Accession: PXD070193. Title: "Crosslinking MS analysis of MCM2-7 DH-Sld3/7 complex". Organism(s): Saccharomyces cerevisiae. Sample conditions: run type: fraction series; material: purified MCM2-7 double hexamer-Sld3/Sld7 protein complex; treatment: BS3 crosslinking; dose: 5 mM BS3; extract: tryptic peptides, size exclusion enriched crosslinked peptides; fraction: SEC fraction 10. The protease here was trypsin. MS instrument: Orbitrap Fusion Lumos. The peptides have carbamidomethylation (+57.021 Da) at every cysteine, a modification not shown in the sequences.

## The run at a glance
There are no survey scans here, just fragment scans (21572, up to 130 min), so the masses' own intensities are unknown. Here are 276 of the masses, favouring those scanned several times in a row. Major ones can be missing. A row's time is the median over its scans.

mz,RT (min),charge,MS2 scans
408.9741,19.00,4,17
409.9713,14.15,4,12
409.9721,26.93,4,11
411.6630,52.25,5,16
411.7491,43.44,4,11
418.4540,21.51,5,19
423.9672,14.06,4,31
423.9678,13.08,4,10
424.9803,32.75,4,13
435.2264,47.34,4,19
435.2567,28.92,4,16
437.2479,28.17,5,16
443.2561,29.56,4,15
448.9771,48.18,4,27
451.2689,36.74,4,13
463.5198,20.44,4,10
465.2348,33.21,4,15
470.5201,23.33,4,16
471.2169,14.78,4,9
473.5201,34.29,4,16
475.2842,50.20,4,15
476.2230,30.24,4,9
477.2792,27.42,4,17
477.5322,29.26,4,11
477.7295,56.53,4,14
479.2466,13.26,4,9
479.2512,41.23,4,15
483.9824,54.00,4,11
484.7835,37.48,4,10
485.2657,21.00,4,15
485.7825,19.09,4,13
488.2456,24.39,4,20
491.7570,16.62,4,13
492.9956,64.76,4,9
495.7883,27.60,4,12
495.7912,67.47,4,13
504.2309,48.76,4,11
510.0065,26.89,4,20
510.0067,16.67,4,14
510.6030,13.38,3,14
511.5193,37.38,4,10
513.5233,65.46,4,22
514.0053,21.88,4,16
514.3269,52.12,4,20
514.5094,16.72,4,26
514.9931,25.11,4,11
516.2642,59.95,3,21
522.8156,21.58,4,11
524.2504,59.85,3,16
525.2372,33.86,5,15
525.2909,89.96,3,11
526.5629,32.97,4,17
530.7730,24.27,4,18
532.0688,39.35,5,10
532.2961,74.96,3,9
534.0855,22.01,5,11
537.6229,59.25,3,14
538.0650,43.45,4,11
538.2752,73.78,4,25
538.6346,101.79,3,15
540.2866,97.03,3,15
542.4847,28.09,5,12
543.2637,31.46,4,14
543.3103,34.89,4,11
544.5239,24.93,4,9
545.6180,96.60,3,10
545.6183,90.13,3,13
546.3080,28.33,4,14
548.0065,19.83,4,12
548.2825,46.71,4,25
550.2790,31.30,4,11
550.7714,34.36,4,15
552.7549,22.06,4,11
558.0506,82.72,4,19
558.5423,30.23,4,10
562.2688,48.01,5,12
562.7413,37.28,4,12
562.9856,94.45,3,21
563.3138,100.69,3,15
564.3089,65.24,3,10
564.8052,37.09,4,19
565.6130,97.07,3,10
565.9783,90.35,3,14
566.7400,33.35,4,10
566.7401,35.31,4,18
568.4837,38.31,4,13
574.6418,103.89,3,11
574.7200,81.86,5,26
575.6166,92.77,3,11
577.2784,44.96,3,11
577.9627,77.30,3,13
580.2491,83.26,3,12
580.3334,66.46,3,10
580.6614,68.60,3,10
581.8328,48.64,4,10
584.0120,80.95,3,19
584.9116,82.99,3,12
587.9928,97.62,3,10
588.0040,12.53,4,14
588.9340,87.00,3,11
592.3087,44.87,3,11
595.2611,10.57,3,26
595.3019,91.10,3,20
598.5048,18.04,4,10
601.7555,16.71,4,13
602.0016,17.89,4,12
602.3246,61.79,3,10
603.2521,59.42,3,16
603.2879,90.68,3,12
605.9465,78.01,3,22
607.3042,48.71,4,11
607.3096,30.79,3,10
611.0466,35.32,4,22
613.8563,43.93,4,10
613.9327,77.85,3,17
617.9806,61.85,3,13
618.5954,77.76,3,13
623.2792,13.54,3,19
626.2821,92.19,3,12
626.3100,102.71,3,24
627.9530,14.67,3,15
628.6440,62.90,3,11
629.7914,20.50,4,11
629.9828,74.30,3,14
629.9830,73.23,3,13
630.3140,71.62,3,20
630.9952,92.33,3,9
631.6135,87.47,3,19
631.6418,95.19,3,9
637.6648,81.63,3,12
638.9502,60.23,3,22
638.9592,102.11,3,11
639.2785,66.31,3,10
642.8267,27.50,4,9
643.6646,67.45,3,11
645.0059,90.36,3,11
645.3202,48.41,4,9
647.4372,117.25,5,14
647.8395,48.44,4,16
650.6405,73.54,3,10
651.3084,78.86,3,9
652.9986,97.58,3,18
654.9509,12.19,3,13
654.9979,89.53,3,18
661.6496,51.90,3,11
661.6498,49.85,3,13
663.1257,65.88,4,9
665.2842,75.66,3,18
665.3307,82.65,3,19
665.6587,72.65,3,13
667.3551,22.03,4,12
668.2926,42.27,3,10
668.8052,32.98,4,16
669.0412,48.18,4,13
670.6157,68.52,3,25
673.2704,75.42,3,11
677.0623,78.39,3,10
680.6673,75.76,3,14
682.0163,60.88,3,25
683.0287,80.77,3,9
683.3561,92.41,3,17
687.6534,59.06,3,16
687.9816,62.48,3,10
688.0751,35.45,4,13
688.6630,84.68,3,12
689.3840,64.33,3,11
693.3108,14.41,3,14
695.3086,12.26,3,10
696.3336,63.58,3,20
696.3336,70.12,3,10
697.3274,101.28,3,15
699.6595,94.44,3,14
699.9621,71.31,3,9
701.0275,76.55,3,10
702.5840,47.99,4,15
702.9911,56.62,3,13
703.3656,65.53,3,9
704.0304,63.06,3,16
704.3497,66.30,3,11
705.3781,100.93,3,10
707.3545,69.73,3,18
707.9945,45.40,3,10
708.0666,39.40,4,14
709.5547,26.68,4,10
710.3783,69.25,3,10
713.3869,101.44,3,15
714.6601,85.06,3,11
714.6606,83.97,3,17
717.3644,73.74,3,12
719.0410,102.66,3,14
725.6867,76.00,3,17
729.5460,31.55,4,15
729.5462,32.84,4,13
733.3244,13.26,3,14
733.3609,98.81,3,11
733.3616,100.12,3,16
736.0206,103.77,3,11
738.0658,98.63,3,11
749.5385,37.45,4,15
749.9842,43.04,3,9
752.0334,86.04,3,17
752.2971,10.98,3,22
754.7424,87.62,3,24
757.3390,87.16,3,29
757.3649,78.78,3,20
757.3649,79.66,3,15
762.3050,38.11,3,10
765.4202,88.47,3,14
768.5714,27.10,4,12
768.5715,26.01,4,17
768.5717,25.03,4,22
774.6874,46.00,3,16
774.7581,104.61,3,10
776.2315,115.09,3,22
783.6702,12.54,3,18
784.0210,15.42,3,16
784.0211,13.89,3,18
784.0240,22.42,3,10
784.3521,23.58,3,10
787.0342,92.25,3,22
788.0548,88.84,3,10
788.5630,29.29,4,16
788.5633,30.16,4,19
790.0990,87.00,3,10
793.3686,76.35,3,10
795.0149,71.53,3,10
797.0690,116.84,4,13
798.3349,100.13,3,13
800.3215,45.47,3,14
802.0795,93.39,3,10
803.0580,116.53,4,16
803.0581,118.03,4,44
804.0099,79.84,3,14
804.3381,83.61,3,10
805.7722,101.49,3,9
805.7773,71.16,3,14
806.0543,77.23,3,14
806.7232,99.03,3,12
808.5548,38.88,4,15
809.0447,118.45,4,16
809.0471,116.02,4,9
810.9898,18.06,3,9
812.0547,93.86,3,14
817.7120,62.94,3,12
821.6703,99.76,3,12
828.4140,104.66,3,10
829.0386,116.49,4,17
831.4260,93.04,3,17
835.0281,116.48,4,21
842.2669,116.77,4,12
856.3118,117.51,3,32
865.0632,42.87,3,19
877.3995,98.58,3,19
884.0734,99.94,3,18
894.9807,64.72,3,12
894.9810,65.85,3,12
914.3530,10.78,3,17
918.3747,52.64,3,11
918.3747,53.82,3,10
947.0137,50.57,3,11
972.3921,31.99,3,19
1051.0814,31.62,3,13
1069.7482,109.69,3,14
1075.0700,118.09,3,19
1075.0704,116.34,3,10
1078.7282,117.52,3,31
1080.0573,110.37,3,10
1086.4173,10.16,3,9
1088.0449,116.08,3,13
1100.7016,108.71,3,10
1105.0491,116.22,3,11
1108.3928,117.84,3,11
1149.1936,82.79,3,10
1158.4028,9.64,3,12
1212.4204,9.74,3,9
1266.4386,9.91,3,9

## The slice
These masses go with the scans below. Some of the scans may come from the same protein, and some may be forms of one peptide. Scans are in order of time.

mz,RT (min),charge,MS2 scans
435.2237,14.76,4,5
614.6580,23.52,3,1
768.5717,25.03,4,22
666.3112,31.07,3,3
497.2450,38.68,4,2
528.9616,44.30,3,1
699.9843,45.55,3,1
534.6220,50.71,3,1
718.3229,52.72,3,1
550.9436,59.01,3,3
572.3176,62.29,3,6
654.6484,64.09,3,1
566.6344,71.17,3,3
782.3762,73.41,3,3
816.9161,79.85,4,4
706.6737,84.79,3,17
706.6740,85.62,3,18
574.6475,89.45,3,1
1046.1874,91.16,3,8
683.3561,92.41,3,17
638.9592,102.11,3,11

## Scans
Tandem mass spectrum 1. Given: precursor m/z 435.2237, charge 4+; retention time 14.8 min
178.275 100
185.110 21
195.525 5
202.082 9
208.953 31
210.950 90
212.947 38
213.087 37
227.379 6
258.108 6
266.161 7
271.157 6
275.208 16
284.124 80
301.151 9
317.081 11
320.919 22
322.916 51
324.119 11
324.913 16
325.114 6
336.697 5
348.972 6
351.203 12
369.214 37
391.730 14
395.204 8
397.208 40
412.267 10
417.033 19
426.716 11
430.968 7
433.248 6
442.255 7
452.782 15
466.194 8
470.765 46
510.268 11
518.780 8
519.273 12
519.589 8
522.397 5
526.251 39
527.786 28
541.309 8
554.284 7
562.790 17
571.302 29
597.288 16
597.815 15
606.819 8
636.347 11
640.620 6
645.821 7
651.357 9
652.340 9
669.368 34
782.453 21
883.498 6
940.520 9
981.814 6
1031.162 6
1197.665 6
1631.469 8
Peak annotations: 275.208 is y(2) | 412.267 is y(3) | 541.309 is y(4) | 271.157 is y(4)²⁺ | 669.368 is y(5) | 782.453 is y(6) | 391.730 is y(6)²⁺ | 883.498 is y(7) | 442.255 is y(7)²⁺ | 940.520 is y(8) | 470.765 is y(8)²⁺ | 527.786 is y(9)²⁺ | 571.302 is y(10)²⁺ | 606.819 is y(11)²⁺ | 213.087 is b(2) | 284.124 is b(3) | 397.208 is b(4) | 526.251 is b(5) | 597.288 is b(6) | 651.357 is y(5)-H2O | 652.340 is y(5)-NH3 | 433.248 is y(7)-H2O²⁺ | 518.780 is y(9)-H2O²⁺ | 519.273 is y(9)-NH3²⁺ | 562.790 is y(10)-NH3²⁺ | 597.815 is y(11)-H2O²⁺ | 369.214 is a(4) | 430.968 is p-NH3⁴⁺ | 202.082 is int(SN) | 258.108 is int(QE) | 266.161 is int(HK) | 395.204 is int(EHK)
Candidate peptides: {"PDAIEASNGTIQEHKK": 0.99}

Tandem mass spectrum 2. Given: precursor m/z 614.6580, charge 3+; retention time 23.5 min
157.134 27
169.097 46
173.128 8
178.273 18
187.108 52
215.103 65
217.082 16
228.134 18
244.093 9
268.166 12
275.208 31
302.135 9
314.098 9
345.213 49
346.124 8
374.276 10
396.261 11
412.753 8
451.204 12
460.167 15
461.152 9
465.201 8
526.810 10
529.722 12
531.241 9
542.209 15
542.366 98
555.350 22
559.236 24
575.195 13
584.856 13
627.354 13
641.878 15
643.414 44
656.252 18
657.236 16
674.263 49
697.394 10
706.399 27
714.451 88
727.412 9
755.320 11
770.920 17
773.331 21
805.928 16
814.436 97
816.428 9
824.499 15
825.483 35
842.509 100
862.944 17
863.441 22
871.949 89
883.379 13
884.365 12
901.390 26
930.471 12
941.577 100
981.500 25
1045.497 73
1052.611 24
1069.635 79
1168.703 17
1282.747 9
Peak annotations: 275.208 is y(2) | 374.276 is y(3) | 542.366 is y(5) | 643.414 is y(6) | 714.451 is y(7) | 842.509 is y(8) | 941.577 is y(9) | 1069.635 is y(10) | 1168.703 is y(11) | 584.856 is y(11)²⁺ | 1282.747 is y(12) | 641.878 is y(12)²⁺ | 706.399 is y(13)²⁺ | 770.920 is y(14)²⁺ | 814.436 is y(15)²⁺ | 871.949 is y(16)²⁺ | 215.103 is b(2) | 302.135 is b(3) | 674.263 is b(6) | 773.331 is b(7) | 901.390 is b(8) | 824.499 is y(8)-H2O | 825.483 is y(8)-NH3 | 412.753 is y(8)-H2O²⁺ | 1052.611 is y(10)-NH3 | 526.810 is y(10)-NH3²⁺ | 697.394 is y(13)-H2O²⁺ | 805.928 is y(15)-NH3²⁺ | 862.944 is y(16)-H2O²⁺ | 863.441 is y(16)-NH3²⁺ | 542.209 is b(5)-H2O | 656.252 is b(6)-H2O | 657.236 is b(6)-NH3 | 755.320 is b(7)-H2O | 883.379 is b(8)-H2O | 884.365 is b(8)-NH3 | 187.108 is a(2) | 169.097 is int(PA) | 217.082 is int(SE) | 228.134 is int(VQ) | 244.093 is int(EN) | 268.166 is int(PAV) | 346.124 is int(SEE) | 396.261 is int(PAVK) | 460.167 is int(SEEN) | 461.152 is int(DSEE)
Candidate peptides: {"VDSEENVQVQATPAVKK": 0.99}

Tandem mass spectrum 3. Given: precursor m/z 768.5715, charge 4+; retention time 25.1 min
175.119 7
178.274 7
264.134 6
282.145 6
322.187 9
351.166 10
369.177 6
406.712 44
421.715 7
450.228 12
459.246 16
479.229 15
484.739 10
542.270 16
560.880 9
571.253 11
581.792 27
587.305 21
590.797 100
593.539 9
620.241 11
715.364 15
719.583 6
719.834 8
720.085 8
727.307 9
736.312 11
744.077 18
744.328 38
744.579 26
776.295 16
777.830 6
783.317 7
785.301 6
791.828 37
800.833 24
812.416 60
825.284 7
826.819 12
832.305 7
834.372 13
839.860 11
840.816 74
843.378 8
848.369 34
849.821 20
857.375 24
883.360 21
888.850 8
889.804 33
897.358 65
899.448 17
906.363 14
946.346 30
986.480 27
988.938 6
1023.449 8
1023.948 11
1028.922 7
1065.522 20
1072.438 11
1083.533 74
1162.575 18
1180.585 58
Peak annotations: none
Candidate peptides: unidentified

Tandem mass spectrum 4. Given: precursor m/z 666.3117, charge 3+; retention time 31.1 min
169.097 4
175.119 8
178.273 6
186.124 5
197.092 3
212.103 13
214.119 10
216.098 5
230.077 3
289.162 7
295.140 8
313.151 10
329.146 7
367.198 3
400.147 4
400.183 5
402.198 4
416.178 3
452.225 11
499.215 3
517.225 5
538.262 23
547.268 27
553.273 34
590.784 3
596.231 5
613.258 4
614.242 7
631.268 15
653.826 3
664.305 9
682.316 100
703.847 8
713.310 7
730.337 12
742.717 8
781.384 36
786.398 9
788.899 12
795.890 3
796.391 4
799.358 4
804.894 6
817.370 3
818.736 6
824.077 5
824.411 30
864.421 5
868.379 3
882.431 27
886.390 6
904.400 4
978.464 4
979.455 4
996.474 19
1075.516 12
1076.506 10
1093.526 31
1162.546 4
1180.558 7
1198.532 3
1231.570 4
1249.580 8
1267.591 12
Peak annotations: 175.119 is y(1) | 289.162 is y(2) | 452.225 is y(3) | 553.273 is y(4) | 682.316 is y(5) | 781.384 is y(6) | 882.431 is y(7) | 996.474 is y(8) | 1093.526 is y(9) | 547.268 is y(9)²⁺ | 1180.558 is y(10) | 590.784 is y(10)²⁺ | 1267.591 is y(11) | 214.119 is b(2) | 329.146 is b(3) | 416.178 is b(4) | 517.225 is b(5) | 631.268 is b(6) | 730.337 is b(7) | 817.370 is b(8) | 904.400 is b(9) | 664.305 is y(5)-H2O | 864.421 is y(7)-H2O | 978.464 is y(8)-H2O | 979.455 is y(8)-NH3 | 1075.516 is y(9)-H2O | 1076.506 is y(9)-NH3 | 538.262 is y(9)-H2O²⁺ | 1162.546 is y(10)-H2O | 1249.580 is y(11)-H2O | 197.092 is b(2)-NH3 | 499.215 is b(5)-H2O | 613.258 is b(6)-H2O | 614.242 is b(6)-NH3 | 713.310 is b(7)-NH3 | 799.358 is b(8)-H2O | 886.390 is b(9)-H2O | 1198.532 is b(12)-H2O | 186.124 is a(2) | 212.103 is int(PN) | 216.098 is int(TN) | 230.077 is int(ND) | 295.140 is int(PNT-H2O) | 313.151 is int(PNT) | 400.183 is int(SPNT) | 402.198 is int(STNV)
Candidate peptides: {"VNDSTNVSSPNTVETYNR": 0.99}

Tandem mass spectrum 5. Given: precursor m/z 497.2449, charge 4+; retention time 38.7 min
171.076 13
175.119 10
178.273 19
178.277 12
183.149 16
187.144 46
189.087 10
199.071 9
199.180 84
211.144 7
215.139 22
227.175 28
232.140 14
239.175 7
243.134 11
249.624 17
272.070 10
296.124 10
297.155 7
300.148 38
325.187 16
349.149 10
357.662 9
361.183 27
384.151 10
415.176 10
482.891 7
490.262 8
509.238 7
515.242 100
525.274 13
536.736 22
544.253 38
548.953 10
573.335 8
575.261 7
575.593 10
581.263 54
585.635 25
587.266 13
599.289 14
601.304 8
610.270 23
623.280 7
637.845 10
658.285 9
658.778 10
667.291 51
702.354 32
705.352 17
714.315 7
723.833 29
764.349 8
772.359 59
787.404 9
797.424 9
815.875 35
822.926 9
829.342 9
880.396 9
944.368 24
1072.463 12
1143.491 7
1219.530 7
Peak annotations: 175.119 is y(1) | 232.140 is y(2) | 361.183 is y(3) | 249.624 is y(4)²⁺ | 599.289 is y(5) | 300.148 is y(5)²⁺ | 714.315 is y(6) | 357.662 is y(6)²⁺ | 829.342 is y(7) | 415.176 is y(7)²⁺ | 944.368 is y(8) | 1072.463 is y(9) | 536.736 is y(9)²⁺ | 1219.530 is y(10) | 610.270 is y(10)²⁺ | 667.291 is y(11)²⁺ | 723.833 is y(12)²⁺ | 482.891 is y(12)³⁺ | 772.359 is y(13)²⁺ | 515.242 is y(13)³⁺ | 815.875 is y(14)²⁺ | 544.253 is y(14)³⁺ | 880.396 is y(15)²⁺ | 587.266 is y(15)³⁺ | 227.175 is b(2) | 349.149 is y(6)-NH3²⁺ | 658.285 is y(11)-H2O²⁺ | 658.778 is y(11)-NH3²⁺ | 199.180 is a(2) | 183.149 is int(PL-CO) | 211.144 is int(PL) | 215.139 is int(IE-CO) | 243.134 is int(IE) | 325.187 is int(PLN)
Candidate peptides: {"IIESPLNFKDDDTHEGR": 0.99}

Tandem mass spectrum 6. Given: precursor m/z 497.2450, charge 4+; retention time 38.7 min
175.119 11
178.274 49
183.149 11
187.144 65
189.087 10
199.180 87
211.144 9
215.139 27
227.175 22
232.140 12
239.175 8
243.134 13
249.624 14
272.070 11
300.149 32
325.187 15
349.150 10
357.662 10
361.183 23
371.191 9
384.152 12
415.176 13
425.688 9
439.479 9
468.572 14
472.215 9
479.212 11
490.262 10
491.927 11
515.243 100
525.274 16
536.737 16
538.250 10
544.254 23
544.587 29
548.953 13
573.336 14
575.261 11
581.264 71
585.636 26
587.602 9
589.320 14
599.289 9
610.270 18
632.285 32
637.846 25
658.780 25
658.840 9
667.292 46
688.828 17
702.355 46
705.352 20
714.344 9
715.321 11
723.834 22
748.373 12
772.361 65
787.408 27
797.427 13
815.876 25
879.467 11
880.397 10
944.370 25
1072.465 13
The same precursor as scan 5 and at about the same time. Recurring here: that scan's y(10)²⁺, y(11)²⁺, y(12)²⁺, y(13)²⁺, y(13)³⁺, y(14)²⁺, y(14)³⁺ and y(15)²⁺.
Peak annotations: 175.119 is y(1) | 232.140 is y(2) | 361.183 is y(3) | 249.624 is y(4)²⁺ | 599.289 is y(5) | 300.149 is y(5)²⁺ | 357.662 is y(6)²⁺ | 415.176 is y(7)²⁺ | 944.370 is y(8) | 1072.465 is y(9) | 536.737 is y(9)²⁺ | 610.270 is y(10)²⁺ | 667.292 is y(11)²⁺ | 723.834 is y(12)²⁺ | 772.361 is y(13)²⁺ | 515.243 is y(13)³⁺ | 815.876 is y(14)²⁺ | 544.254 is y(14)³⁺ | 880.397 is y(15)²⁺ | 227.175 is b(2) | 349.150 is y(6)-NH3²⁺ | 658.780 is y(11)-NH3²⁺ | 715.321 is y(12)-NH3²⁺ | 199.180 is a(2) | 183.149 is int(PL-CO) | 211.144 is int(PL) | 215.139 is int(IE-CO) | 243.134 is int(IE) | 325.187 is int(PLN) | 544.587 is y(14)³⁺ isotope
Candidate peptides: {"IIESPLNFKDDDTHEGR": 0.99}

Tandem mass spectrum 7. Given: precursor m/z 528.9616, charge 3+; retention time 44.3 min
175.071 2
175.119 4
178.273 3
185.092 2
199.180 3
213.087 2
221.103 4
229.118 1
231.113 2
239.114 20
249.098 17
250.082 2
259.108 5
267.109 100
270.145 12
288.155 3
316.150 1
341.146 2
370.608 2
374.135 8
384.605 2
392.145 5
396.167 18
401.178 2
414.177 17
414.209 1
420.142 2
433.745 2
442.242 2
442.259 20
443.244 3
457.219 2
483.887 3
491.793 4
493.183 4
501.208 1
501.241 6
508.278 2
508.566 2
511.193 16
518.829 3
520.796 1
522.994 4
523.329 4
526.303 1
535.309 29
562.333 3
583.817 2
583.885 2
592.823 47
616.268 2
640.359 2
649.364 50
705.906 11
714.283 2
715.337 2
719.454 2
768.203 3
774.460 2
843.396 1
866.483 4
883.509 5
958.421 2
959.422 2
Peak annotations: 175.119 is y(1) | 883.509 is y(8) | 442.259 is y(8)²⁺ | 491.793 is y(9)²⁺ | 535.309 is y(10)²⁺ | 592.823 is y(11)²⁺ | 649.364 is y(12)²⁺ | 705.906 is y(13)²⁺ | 175.071 is b(2) | 288.155 is b(3) | 866.483 is y(8)-NH3 | 433.745 is y(8)-NH3²⁺ | 526.303 is y(10)-H2O²⁺ | 583.817 is y(11)-H2O²⁺ | 640.359 is y(12)-H2O²⁺ | 270.145 is b(3)-H2O | 185.092 is int(PS) | 229.118 is int(IN[Deamidated]) | 316.150 is int(IN[Deamidated]S)
Candidate peptides: {"SSIIN[Deamidated]SVPSSPALRR": 0.99}

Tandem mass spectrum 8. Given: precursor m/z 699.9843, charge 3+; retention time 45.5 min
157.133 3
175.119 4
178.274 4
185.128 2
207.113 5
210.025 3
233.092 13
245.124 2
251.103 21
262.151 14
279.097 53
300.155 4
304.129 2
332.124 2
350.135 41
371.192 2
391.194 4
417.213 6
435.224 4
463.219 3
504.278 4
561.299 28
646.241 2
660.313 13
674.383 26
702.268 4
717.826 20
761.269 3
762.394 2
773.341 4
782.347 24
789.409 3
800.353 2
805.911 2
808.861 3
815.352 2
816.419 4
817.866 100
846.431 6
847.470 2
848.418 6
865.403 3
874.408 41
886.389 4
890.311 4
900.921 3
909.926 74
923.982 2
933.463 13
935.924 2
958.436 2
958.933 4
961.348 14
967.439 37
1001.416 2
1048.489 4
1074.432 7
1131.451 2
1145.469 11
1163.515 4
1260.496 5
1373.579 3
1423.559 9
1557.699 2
Peak annotations: none
Candidate peptides: none found

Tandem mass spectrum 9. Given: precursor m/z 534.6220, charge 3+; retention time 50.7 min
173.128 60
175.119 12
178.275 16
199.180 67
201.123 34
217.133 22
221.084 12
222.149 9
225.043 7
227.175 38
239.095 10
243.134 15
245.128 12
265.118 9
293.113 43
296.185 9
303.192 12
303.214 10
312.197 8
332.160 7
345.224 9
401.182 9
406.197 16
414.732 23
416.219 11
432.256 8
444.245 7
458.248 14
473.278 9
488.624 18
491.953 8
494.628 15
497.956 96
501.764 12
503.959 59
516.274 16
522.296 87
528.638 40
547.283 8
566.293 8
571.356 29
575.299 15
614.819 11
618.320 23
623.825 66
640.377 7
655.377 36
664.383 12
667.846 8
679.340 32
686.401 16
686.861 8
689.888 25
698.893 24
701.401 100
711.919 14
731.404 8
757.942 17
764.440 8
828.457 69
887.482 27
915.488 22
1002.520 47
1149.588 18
Peak annotations: 175.119 is y(1) | 303.214 is y(2) | 432.256 is y(3) | 547.283 is y(4) | 618.320 is y(5) | 731.404 is y(6) | 828.457 is y(7) | 414.732 is y(7)²⁺ | 915.488 is y(8) | 458.248 is y(8)²⁺ | 1002.520 is y(9) | 501.764 is y(9)²⁺ | 1149.588 is y(10) | 575.299 is y(10)²⁺ | 623.825 is y(11)²⁺ | 416.219 is y(11)³⁺ | 227.175 is b(2) | 566.293 is y(10)-H2O²⁺ | 614.819 is y(11)-H2O²⁺ | 679.340 is y(12)-H2O²⁺ | 199.180 is a(2) | 332.160 is int(PFS)
Candidate peptides: {"LLEPFSSPIADEKR": 0.99}

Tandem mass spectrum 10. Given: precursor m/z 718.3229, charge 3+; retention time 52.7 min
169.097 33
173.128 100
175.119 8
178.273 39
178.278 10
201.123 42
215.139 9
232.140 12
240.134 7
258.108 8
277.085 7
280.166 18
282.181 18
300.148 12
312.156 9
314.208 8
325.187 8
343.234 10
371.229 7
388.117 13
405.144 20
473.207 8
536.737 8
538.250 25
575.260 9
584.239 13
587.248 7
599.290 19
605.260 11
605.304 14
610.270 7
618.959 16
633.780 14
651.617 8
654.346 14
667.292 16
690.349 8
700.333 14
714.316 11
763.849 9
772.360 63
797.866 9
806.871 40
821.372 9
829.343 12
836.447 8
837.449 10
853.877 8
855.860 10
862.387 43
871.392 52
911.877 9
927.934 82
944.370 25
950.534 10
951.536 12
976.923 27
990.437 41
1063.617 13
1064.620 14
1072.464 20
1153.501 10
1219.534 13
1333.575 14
Compared with scan 6, the neutral mass is about 167.00 Da heavier. The peaks in common include scan 6's y(5), y(5)²⁺, y(8), y(9), y(9)²⁺, y(10)²⁺, y(11)²⁺ and y(13)²⁺.
Peak annotations: 175.119 is y(1) | 232.140 is y(2) | 599.290 is y(5) | 300.148 is y(5)²⁺ | 714.316 is y(6) | 829.343 is y(7) | 944.370 is y(8) | 1072.464 is y(9) | 536.737 is y(9)²⁺ | 1219.534 is y(10) | 610.270 is y(10)²⁺ | 1333.575 is y(11) | 667.292 is y(11)²⁺ | 772.360 is y(13)²⁺ | 855.860 is y(14)²⁺ | 976.923 is y(16)²⁺ | 651.617 is y(16)³⁺ | 201.123 is b(2) | 314.208 is b(3) | 605.304 is b(10)²⁺ | 763.849 is y(13)-NH3²⁺ | 806.871 is y(14)-H3PO4²⁺ | 871.392 is y(15)-H3PO4²⁺ | 927.934 is y(16)-H3PO4²⁺ | 836.447 is b(8)-H3PO4 | 173.128 is a(2) | 325.187 is int(PLN)
Candidate peptides: {"SIIES[Phospho]PLNFKDDDTHEGR": 0.99}

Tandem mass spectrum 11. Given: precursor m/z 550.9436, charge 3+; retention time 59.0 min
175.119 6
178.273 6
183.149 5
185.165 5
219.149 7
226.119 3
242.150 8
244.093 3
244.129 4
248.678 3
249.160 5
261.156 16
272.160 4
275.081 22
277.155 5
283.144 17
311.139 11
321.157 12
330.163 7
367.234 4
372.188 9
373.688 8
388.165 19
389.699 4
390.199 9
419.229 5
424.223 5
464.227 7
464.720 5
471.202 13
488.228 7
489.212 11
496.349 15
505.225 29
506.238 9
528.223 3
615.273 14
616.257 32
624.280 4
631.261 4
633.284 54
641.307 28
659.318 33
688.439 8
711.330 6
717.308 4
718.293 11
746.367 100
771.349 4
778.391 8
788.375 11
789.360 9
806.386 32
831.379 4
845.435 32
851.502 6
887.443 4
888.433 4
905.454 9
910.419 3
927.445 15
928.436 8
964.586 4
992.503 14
Peak annotations: 261.156 is y(2) | 390.199 is y(3) | 505.225 is y(4) | 633.284 is y(5) | 746.367 is y(6) | 373.688 is y(6)²⁺ | 845.435 is y(7) | 992.503 is y(8) | 275.081 is b(2) | 388.165 is b(3) | 489.212 is b(4) | 659.318 is b(5) | 330.163 is b(5)²⁺ | 806.386 is b(6) | 905.454 is b(7) | 244.129 is y(2)-NH3 | 372.188 is y(3)-H2O | 615.273 is y(5)-H2O | 616.257 is y(5)-NH3 | 471.202 is b(4)-H2O | 641.307 is b(5)-H2O | 321.157 is b(5)-H2O²⁺ | 788.375 is b(6)-H2O | 789.360 is b(6)-NH3 | 887.443 is b(7)-H2O | 888.433 is b(7)-NH3 | 778.391 is a(6) | 242.150 is int(IQ) | 244.093 is int(QD) | 272.160 is int(TK[Acetyl]) | 419.229 is int(TK[Acetyl]F)
Candidate peptides: {"NCLTK[Acetyl]FVIQDENK": 0.90}

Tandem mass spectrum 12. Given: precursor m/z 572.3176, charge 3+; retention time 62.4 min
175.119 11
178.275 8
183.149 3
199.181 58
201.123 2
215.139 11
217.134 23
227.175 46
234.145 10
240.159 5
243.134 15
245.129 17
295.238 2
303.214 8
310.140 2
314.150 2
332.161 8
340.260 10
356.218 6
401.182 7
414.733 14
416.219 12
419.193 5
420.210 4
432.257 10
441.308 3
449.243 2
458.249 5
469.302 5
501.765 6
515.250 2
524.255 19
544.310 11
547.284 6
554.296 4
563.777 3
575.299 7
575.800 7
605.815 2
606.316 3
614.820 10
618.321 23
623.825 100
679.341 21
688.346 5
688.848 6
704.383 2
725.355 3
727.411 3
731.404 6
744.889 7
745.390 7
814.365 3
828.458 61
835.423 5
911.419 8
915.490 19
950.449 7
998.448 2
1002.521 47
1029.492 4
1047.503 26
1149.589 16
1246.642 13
Against scan 9, this peptide measures about 113.09 Da heavier. Recurring here: scan 9's y(7)²⁺, y(8), y(8)²⁺, y(9), y(9)²⁺, y(10), y(10)²⁺ and y(11)²⁺.
Peak annotations: 175.119 is y(1) | 303.214 is y(2) | 432.257 is y(3) | 547.284 is y(4) | 618.321 is y(5) | 731.404 is y(6) | 828.458 is y(7) | 414.733 is y(7)²⁺ | 915.490 is y(8) | 458.249 is y(8)²⁺ | 1002.521 is y(9) | 501.765 is y(9)²⁺ | 1149.589 is y(10) | 575.299 is y(10)²⁺ | 1246.642 is y(11) | 623.825 is y(11)²⁺ | 688.346 is y(12)²⁺ | 744.889 is y(13)²⁺ | 227.175 is b(2) | 340.260 is b(3) | 469.302 is b(4) | 449.243 is y(8)-H2O²⁺ | 614.820 is y(11)-H2O²⁺ | 679.341 is y(12)-H2O²⁺ | 199.181 is a(2) | 441.308 is a(4) | 215.139 is int(LE-CO) | 217.134 is int(PF-CO) | 243.134 is int(LE) | 245.129 is int(PF) | 314.150 is int(PFS-H2O) | 332.161 is int(PFS) | 356.218 is int(LLE) | 419.193 is int(PFSS) | 575.800 is y(10)²⁺ isotope | 688.848 is y(12)²⁺ isotope | 745.390 is y(13)²⁺ isotope
Candidate peptides: {"LLLEPFSSPIADEKR": 0.99}

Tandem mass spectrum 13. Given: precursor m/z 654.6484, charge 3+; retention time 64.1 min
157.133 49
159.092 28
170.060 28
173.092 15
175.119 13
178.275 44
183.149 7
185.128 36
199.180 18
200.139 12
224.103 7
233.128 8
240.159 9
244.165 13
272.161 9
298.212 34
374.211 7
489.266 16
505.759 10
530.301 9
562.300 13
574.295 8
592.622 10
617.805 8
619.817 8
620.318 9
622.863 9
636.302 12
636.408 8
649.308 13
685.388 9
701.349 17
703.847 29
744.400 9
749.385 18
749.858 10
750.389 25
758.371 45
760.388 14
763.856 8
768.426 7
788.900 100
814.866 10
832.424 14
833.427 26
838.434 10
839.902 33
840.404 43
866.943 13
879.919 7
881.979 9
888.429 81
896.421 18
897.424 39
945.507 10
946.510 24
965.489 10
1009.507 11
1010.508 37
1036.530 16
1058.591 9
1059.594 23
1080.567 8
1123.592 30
Peak annotations: 175.119 is y(1) | 489.266 is y(8)²⁺ | 619.817 is y(10)²⁺ | 701.349 is y(11)²⁺ | 758.371 is y(12)²⁺ | 839.902 is y(13)²⁺ | 888.429 is y(14)²⁺ | 592.622 is y(14)³⁺ | 749.858 is y(12)-NH3²⁺ | 879.919 is y(14)-NH3²⁺ | 159.092 is immonium W | 620.318 is y(10)²⁺ isotope | 840.404 is y(13)²⁺ isotope
Candidate peptides: {"WPYNYFNGYSLPERR": 0.99}

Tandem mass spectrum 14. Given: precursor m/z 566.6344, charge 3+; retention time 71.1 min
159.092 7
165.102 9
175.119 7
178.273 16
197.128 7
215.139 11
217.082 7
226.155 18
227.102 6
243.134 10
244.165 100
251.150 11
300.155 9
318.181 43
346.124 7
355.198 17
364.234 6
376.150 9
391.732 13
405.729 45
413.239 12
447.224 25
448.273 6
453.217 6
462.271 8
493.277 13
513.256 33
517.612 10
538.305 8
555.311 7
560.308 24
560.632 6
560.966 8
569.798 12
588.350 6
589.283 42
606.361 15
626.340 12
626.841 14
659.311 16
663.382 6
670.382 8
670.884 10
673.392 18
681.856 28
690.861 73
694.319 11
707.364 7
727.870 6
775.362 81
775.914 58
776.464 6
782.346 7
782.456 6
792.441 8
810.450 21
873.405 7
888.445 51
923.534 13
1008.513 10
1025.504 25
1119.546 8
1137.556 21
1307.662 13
Peak annotations: 244.165 is y(2) | 589.283 is y(5) | 775.362 is y(6) | 888.445 is y(7) | 1025.504 is y(8) | 513.256 is y(8)²⁺ | 569.798 is y(9)²⁺ | 626.340 is y(10)²⁺ | 690.861 is y(11)²⁺ | 775.914 is y(12)²⁺ | 517.612 is y(12)³⁺ | 318.181 is b(2) | 447.224 is b(3) | 560.308 is b(4) | 673.392 is b(5) | 810.450 is b(6) | 405.729 is b(6)²⁺ | 923.534 is b(7) | 462.271 is b(7)²⁺ | 555.311 is b(8)²⁺ | 727.870 is b(11)²⁺ | 226.155 is y(2)-H2O | 355.198 is y(3)-H2O | 681.856 is y(11)-H2O²⁺ | 792.441 is b(6)-H2O | 782.456 is a(6) | 560.632 is p-H2O³⁺ | 215.139 is int(EL-CO) | 217.082 is int(SE) | 227.102 is int(EP) | 243.134 is int(EL) | 251.150 is int(LH) | 300.155 is int(K[Acetyl]E) | 346.124 is int(SEE) | 364.234 is int(LLH) | 413.239 is int(K[Acetyl]EL) | 493.277 is int(ELLH) | 159.092 is immonium W | 560.966 is p-H2O³⁺ isotope | 626.841 is y(10)²⁺ isotope
Candidate peptides: {"FK[Acetyl]ELLHLWSEEPK": 0.75}

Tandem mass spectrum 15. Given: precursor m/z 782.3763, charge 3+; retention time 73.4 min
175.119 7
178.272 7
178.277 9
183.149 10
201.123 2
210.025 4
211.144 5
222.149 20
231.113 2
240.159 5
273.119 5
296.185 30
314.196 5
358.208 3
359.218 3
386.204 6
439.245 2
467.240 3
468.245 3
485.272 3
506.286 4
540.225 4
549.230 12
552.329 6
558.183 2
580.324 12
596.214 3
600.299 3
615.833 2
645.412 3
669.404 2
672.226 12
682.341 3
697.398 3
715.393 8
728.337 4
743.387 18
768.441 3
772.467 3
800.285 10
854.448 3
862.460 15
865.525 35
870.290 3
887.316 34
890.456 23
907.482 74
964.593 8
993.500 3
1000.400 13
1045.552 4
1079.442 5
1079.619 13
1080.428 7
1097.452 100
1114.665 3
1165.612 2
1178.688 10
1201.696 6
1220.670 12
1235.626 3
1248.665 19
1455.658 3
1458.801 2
Peak annotations: none
Candidate peptides: unassigned

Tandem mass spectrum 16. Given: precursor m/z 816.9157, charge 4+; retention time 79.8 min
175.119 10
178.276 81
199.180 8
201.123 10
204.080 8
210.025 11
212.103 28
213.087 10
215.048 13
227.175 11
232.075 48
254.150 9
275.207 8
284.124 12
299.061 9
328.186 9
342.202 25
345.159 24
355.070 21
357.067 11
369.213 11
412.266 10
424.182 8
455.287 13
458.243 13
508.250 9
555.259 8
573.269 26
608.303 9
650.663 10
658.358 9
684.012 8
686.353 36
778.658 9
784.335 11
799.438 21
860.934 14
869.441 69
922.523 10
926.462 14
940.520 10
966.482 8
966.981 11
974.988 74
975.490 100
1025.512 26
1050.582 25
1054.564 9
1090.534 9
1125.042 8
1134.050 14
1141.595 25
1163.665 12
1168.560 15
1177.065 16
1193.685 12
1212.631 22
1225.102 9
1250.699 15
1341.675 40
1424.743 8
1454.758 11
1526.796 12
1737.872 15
Against scan 1, this peptide measures about 1526.77 Da heavier. The peaks in common include that scan's y(2), y(3) and y(8).
Peak annotations: 275.207 is y(2) | 412.266 is y(3) | 940.520 is y(8) | 1054.564 is y(9) | 1141.595 is y(10) | 1212.631 is y(11) | 1341.675 is y(12) | 1454.758 is y(13) | 1737.872 is y(16) | 869.441 is y(16)²⁺ | 926.462 is y(17)²⁺ | 974.988 is y(18)²⁺ | 1025.512 is y(19)²⁺ | 684.012 is y(19)³⁺ | 1177.065 is y(22)²⁺ | 232.075 is b(2) | 345.159 is b(3) | 458.243 is b(4) | 573.269 is b(5) | 686.353 is b(6) | 799.438 is b(7) | 860.934 is y(16)-NH3²⁺ | 966.482 is y(18)-NH3²⁺ | 1125.042 is y(21)-NH3²⁺ | 1168.560 is y(22)-NH3²⁺ | 1225.102 is y(23)-NH3²⁺ | 555.259 is b(5)-H2O | 204.080 is a(2) | 658.358 is a(6) | 199.180 is int(IL-CO) | 201.123 is int(LS) | 212.103 is int(PN) | 213.087 is int(PD) | 227.175 is int(IL) | 284.124 is int(PDA) | 342.202 is int(ILD) | 424.182 is int(PNPD) | 455.287 is int(ILDI) | 508.250 is int(IQEH) | 608.303 is int(PNPDAI) | 966.981 is y(18)-NH3²⁺ isotope | 975.490 is y(18)²⁺ isotope
Candidate peptides: {"ACILDILLSSETPNPDAIEASNGTIQEHKK": 0.99}

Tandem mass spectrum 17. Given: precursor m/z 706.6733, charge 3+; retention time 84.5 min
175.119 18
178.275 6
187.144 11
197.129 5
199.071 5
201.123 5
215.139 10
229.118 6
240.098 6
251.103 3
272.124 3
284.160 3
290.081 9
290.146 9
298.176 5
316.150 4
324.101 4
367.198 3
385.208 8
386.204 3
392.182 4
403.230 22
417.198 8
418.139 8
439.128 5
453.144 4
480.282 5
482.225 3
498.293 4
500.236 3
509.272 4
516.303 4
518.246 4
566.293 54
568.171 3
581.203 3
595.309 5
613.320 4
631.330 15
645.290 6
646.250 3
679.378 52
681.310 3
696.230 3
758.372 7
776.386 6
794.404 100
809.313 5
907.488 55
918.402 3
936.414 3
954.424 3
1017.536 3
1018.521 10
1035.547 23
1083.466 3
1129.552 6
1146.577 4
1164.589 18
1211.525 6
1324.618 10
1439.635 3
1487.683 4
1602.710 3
Peak annotations: 175.119 is y(1) | 290.146 is y(2) | 403.230 is y(3) | 566.293 is y(4) | 679.378 is y(5) | 907.488 is y(7) | 1035.547 is y(8) | 1164.589 is y(9) | 1487.683 is y(11) | 1602.710 is y(12) | 215.139 is b(2) | 516.303 is b(5) | 631.330 is b(6) | 954.424 is b(8) | 1083.466 is b(9) | 1211.525 is b(10) | 1324.618 is b(11) | 1439.635 is b(12) | 386.204 is y(3)-NH3 | 1017.536 is y(8)-H2O | 1018.521 is y(8)-NH3 | 509.272 is y(8)-H2O²⁺ | 1146.577 is y(9)-H2O | 197.129 is b(2)-H2O | 298.176 is b(3)-H2O | 385.208 is b(4)-H2O | 498.293 is b(5)-H2O | 613.320 is b(6)-H2O | 776.386 is b(7)-H2O | 936.414 is b(8)-H2O | 187.144 is a(2) | 201.123 is int(SL) | 229.118 is int(LD) | 290.081 is int(CE) | 316.150 is int(SLD) | 324.101 is int(YC) | 392.182 is int(LDY) | 417.198 is int(TSLD) | 418.139 is int(CEQ) | 439.128 is int(DYC) | 453.144 is int(YCE) | 568.171 is int(DYCE) | 581.203 is int(YCEQ)
Candidate peptides: {"ITTSLDYCEQLDLYLDR": 0.99}

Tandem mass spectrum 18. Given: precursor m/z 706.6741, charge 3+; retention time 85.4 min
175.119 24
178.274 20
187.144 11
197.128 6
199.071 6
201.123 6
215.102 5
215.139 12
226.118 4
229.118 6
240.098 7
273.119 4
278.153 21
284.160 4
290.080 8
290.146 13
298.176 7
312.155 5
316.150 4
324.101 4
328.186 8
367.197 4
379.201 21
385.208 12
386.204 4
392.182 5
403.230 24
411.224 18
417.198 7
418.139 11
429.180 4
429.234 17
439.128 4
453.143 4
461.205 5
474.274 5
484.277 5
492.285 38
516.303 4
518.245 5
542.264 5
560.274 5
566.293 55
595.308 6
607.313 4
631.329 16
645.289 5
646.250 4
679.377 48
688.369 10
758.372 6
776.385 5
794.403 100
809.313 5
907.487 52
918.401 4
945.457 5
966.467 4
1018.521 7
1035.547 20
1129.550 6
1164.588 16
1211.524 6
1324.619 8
Same precursor as scan 17. The peaks in common include that scan's y(1), y(2), y(3), y(4), y(5), y(7), y(8) and y(9).
Peak annotations: 175.119 is y(1) | 290.146 is y(2) | 403.230 is y(3) | 566.293 is y(4) | 679.377 is y(5) | 907.487 is y(7) | 1035.547 is y(8) | 1164.588 is y(9) | 215.139 is b(2) | 516.303 is b(5) | 631.329 is b(6) | 1211.524 is b(10) | 1324.619 is b(11) | 273.119 is y(2)-NH3 | 386.204 is y(3)-NH3 | 1018.521 is y(8)-NH3 | 197.128 is b(2)-H2O | 298.176 is b(3)-H2O | 385.208 is b(4)-H2O | 776.385 is b(7)-H2O | 187.144 is a(2) | 201.123 is int(SL) | 229.118 is int(LD) | 290.080 is int(CE) | 316.150 is int(SLD) | 324.101 is int(YC) | 392.182 is int(LDY) | 417.198 is int(TSLD) | 418.139 is int(CEQ) | 439.128 is int(DYC) | 453.143 is int(YCE)
Candidate peptides: {"ITTSLDYCEQLDLYLDR": 0.99}

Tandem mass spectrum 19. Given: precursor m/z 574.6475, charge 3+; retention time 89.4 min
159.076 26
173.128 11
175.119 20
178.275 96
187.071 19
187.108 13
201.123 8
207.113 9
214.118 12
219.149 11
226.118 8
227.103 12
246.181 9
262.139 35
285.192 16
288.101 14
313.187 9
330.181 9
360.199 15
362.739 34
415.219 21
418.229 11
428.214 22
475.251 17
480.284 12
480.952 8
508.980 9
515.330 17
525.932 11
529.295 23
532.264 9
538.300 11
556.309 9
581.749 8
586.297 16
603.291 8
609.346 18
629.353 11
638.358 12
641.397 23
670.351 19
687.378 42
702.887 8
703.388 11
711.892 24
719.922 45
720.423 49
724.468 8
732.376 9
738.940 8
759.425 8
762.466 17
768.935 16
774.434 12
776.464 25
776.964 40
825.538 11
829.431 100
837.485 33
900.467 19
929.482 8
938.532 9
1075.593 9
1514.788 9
Peak annotations: 246.181 is y(2) | 556.309 is y(4) | 837.485 is y(7) | 938.532 is y(8) | 1075.593 is y(9) | 538.300 is y(9)²⁺ | 638.358 is y(11)²⁺ | 711.892 is y(12)²⁺ | 187.071 is b(2) | 529.295 is y(9)-H2O²⁺ | 629.353 is y(11)-H2O²⁺ | 702.887 is y(12)-H2O²⁺ | 759.425 is y(13)-H2O²⁺ | 159.076 is a(2) | 703.388 is y(12)-H2O²⁺ isotope
Candidate peptides: {"DALFSIHTPLAYFVK": 0.99}

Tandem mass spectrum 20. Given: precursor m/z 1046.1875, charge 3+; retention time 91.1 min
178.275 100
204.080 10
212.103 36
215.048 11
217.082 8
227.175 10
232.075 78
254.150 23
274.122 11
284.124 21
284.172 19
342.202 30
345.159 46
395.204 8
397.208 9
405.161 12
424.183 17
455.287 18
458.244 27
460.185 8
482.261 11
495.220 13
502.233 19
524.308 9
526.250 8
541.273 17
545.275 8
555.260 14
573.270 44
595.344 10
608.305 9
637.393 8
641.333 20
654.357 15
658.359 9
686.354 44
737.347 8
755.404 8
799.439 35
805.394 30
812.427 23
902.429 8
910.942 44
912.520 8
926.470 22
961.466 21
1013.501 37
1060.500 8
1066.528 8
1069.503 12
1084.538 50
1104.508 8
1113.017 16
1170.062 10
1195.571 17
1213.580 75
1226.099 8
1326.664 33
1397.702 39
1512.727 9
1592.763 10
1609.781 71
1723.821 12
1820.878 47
Relative to scan 16, the neutral mass is about 128.09 Da lighter. The peaks in common include scan 16's b(2), b(3), b(4), b(5), b(6) and b(7). Shifted by that mass: scan 16's y(3) to 284.172 (y(2) here), y(8) to 812.427 (y(7) here), y(9) to 926.470 (y(8) here), y(10) to 1013.501 (y(9) here), y(11) to 1084.538 (y(10) here).
Peak annotations: 284.172 is y(2) | 541.273 is y(4) | 654.357 is y(5) | 755.404 is y(6) | 812.427 is y(7) | 926.470 is y(8) | 1013.501 is y(9) | 1084.538 is y(10) | 1213.580 is y(11) | 1326.664 is y(12) | 1397.702 is y(13) | 1512.727 is y(14) | 1609.781 is y(15) | 805.394 is y(15)²⁺ | 1723.821 is y(16) | 1820.878 is y(17) | 910.942 is y(17)²⁺ | 961.466 is y(18)²⁺ | 1069.503 is y(20)²⁺ | 1113.017 is y(21)²⁺ | 1226.099 is y(23)²⁺ | 232.075 is b(2) | 345.159 is b(3) | 458.244 is b(4) | 573.270 is b(5) | 686.354 is b(6) | 799.439 is b(7) | 912.520 is b(8) | 395.204 is y(3)-H2O | 1066.528 is y(10)-H2O | 1195.571 is y(11)-H2O | 1592.763 is y(15)-NH3 | 902.429 is y(17)-NH3²⁺ | 1060.500 is y(20)-H2O²⁺ | 1104.508 is y(21)-NH3²⁺ | 555.260 is b(5)-H2O | 204.080 is a(2) | 545.275 is a(5) | 658.359 is a(6) | 212.103 is int(PN) | 217.082 is int(SE) | 227.175 is int(IL) | 274.122 is int(CI) | 284.124 is int(PDA) | 342.202 is int(ILD) | 397.208 is int(PDAI) | 405.161 is int(SSET) | 424.183 is int(PNPD) | 455.287 is int(ILDI) | 495.220 is int(PNPDA) | 502.233 is int(CILD) | 526.250 is int(PDAIE) | 608.305 is int(PNPDAI)
Candidate peptides: {"ACILDILLSSETPNPDAIEASNGTIQEHK": 0.99}

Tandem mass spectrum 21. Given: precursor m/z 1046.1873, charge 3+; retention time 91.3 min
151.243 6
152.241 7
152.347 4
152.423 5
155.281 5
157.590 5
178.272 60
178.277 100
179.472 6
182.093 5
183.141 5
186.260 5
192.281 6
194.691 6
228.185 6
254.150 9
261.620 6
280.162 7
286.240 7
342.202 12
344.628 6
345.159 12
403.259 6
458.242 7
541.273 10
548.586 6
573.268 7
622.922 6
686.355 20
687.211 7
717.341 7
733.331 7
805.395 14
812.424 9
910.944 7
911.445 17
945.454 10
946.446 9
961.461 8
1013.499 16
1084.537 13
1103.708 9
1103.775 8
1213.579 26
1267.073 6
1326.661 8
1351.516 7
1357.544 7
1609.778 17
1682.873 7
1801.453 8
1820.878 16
Same precursor as scan 20 and at about the same time. The peaks in common include that scan's y(10), y(11), y(12), y(15), y(15)²⁺, y(17), y(17)²⁺ and y(18)²⁺.
Peak annotations: 541.273 is y(4) | 812.424 is y(7) | 1013.499 is y(9) | 1084.537 is y(10) | 1213.579 is y(11) | 1326.661 is y(12) | 1609.778 is y(15) | 805.395 is y(15)²⁺ | 1820.878 is y(17) | 910.944 is y(17)²⁺ | 961.461 is y(18)²⁺ | 345.159 is b(3) | 458.242 is b(4) | 573.268 is b(5) | 686.355 is b(6) | 342.202 is int(ILD)
Candidate peptides: {"ACILDILLSSETPNPDAIEASNGTIQEHK": 0.90}

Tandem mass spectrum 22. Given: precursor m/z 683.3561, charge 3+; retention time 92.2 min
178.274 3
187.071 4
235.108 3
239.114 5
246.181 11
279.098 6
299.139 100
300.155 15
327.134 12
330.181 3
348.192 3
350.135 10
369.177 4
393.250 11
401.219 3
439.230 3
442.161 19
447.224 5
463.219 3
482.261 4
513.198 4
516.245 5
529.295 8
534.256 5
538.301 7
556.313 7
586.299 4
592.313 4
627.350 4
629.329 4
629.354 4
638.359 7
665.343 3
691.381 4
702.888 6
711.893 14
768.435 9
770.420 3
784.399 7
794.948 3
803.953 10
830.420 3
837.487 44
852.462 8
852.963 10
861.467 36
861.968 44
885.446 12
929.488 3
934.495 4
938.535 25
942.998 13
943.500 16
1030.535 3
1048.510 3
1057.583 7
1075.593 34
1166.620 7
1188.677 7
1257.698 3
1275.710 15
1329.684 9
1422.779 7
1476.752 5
Compared with scan 19, the neutral mass is about 326.13 Da heavier. Shared peaks include that scan's y(2), y(4), y(7), y(8), y(9), y(9)²⁺, y(11)²⁺ and y(12)²⁺. Shifted by that mass: scan 19's b(2) to 513.198 (b(4) here).
Peak annotations: 246.181 is y(2) | 393.250 is y(3) | 556.313 is y(4) | 627.350 is y(5) | 837.487 is y(7) | 938.535 is y(8) | 1075.593 is y(9) | 538.301 is y(9)²⁺ | 1188.677 is y(10) | 1275.710 is y(11) | 638.359 is y(11)²⁺ | 1422.779 is y(12) | 711.893 is y(12)²⁺ | 768.435 is y(13)²⁺ | 803.953 is y(14)²⁺ | 861.467 is y(15)²⁺ | 942.998 is y(16)²⁺ | 327.134 is b(2) | 442.161 is b(3) | 513.198 is b(4) | 1057.583 is y(9)-H2O | 529.295 is y(9)-H2O²⁺ | 1257.698 is y(11)-H2O | 629.354 is y(11)-H2O²⁺ | 702.888 is y(12)-H2O²⁺ | 794.948 is y(14)-H2O²⁺ | 852.462 is y(15)-H2O²⁺ | 299.139 is a(2) | 187.071 is int(DA) | 235.108 is int(FS) | 239.114 is int(HT) | 279.098 is int(YD) | 300.155 is int(DAL) | 330.181 is int(LFS-H2O) | 348.192 is int(LFS) | 350.135 is int(YDA) | 439.230 is int(SIHT) | 447.224 is int(DALF) | 463.219 is int(YDAL) | 592.313 is int(PLAYF) | 691.381 is int(PLAYFV) | 852.963 is y(15)-H2O²⁺ isotope | 861.968 is y(15)²⁺ isotope | 943.500 is y(16)²⁺ isotope
Candidate peptides: {"YYDALFSIHTPLAYFVK": 0.99}

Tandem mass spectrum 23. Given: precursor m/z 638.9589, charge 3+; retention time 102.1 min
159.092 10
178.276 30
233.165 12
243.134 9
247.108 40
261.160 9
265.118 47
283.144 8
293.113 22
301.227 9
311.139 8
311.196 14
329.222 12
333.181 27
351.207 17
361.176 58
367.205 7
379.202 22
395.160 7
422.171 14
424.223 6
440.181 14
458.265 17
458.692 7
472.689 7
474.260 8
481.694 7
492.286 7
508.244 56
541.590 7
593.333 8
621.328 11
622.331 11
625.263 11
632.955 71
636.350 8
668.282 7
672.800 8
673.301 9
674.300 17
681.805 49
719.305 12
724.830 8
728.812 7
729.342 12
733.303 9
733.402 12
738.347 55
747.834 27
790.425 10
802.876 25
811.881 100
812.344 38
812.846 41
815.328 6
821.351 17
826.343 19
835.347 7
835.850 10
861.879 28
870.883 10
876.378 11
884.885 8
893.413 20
Peak annotations: 636.350 is y(5) | 733.402 is y(6) | 367.205 is y(6)²⁺ | 790.425 is y(7) | 625.263 is y(10)²⁺ | 681.805 is y(11)²⁺ | 738.347 is y(12)²⁺ | 811.881 is y(13)²⁺ | 541.590 is y(13)³⁺ | 893.413 is y(14)²⁺ | 293.113 is b(2) | 440.181 is b(3) | 672.800 is y(11)-H2O²⁺ | 729.342 is y(12)-H2O²⁺ | 802.876 is y(13)-H2O²⁺ | 422.171 is b(3)-H2O | 265.118 is a(2) | 632.955 is p-H2O³⁺ | 233.165 is int(FL-CO) | 243.134 is int(LE) | 261.160 is int(FL) | 283.144 is int(YF-CO) | 311.139 is int(YF) | 424.223 is int(YFL) | 159.092 is immonium W | 673.301 is y(11)-H2O²⁺ isotope
Candidate peptides: {"EYFLLEEYGPGFWVK with a calcium ion in place of two protons (+37.947 Da); the site is not settled": 0.90}

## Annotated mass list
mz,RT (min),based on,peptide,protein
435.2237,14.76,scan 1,PDAIEASNGTIQEHKK,SLD3
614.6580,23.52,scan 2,VDSEENVQVQATPAVKK,SLD3
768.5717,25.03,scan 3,unknown,-
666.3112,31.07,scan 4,VNDSTNVSSPNTVETYNR,SLD3
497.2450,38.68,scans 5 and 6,IIESPLNFKDDDTHEGR,SLD3
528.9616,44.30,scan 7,SSIIN[Deamidated]SVPSSPALRR,SLD3
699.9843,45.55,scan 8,unknown,-
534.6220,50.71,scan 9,LLEPFSSPIADEKR,SLD3
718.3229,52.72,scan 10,SIIES[Phospho]PLNFKDDDTHEGR,SLD3
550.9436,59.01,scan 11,NCLTK[Acetyl]FVIQDENK,SLD3
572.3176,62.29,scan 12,LLLEPFSSPIADEKR,SLD3
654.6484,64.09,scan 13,WPYNYFNGYSLPERR,SLD3
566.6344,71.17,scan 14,FK[Acetyl]ELLHLWSEEPK (uncertain),"SLD3, if the peptide is right"
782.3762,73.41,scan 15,unknown,-
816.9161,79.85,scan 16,ACILDILLSSETPNPDAIEASNGTIQEHKK,SLD3
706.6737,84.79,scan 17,ITTSLDYCEQLDLYLDR,SLD3
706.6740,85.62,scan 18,ITTSLDYCEQLDLYLDR,SLD3
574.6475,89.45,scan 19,DALFSIHTPLAYFVK,SLD3
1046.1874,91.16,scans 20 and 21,ACILDILLSSETPNPDAIEASNGTIQEHK,SLD3
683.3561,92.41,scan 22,YYDALFSIHTPLAYFVK,SLD3
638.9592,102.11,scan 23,"EYFLLEEYGPGFWVK and a calcium ion in place of two protons (+37.947 Da), position not fixed by the fragments",SLD3

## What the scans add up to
- Scans 1, 2, 4, 5, 6, 7, 9, 10, 11, 12, 13, 16, 17, 18, 19, 20, 21, 22 and 23: 16 peptides of DNA replication regulator SLD3 (SLD3, P53135). These scans cover residues 58-87, 165-181, 226-240, 242-254, 333-379, 431-448, 458-472, 589-605 and 618-635 of its 668 residues. Scan 14 may belong here too.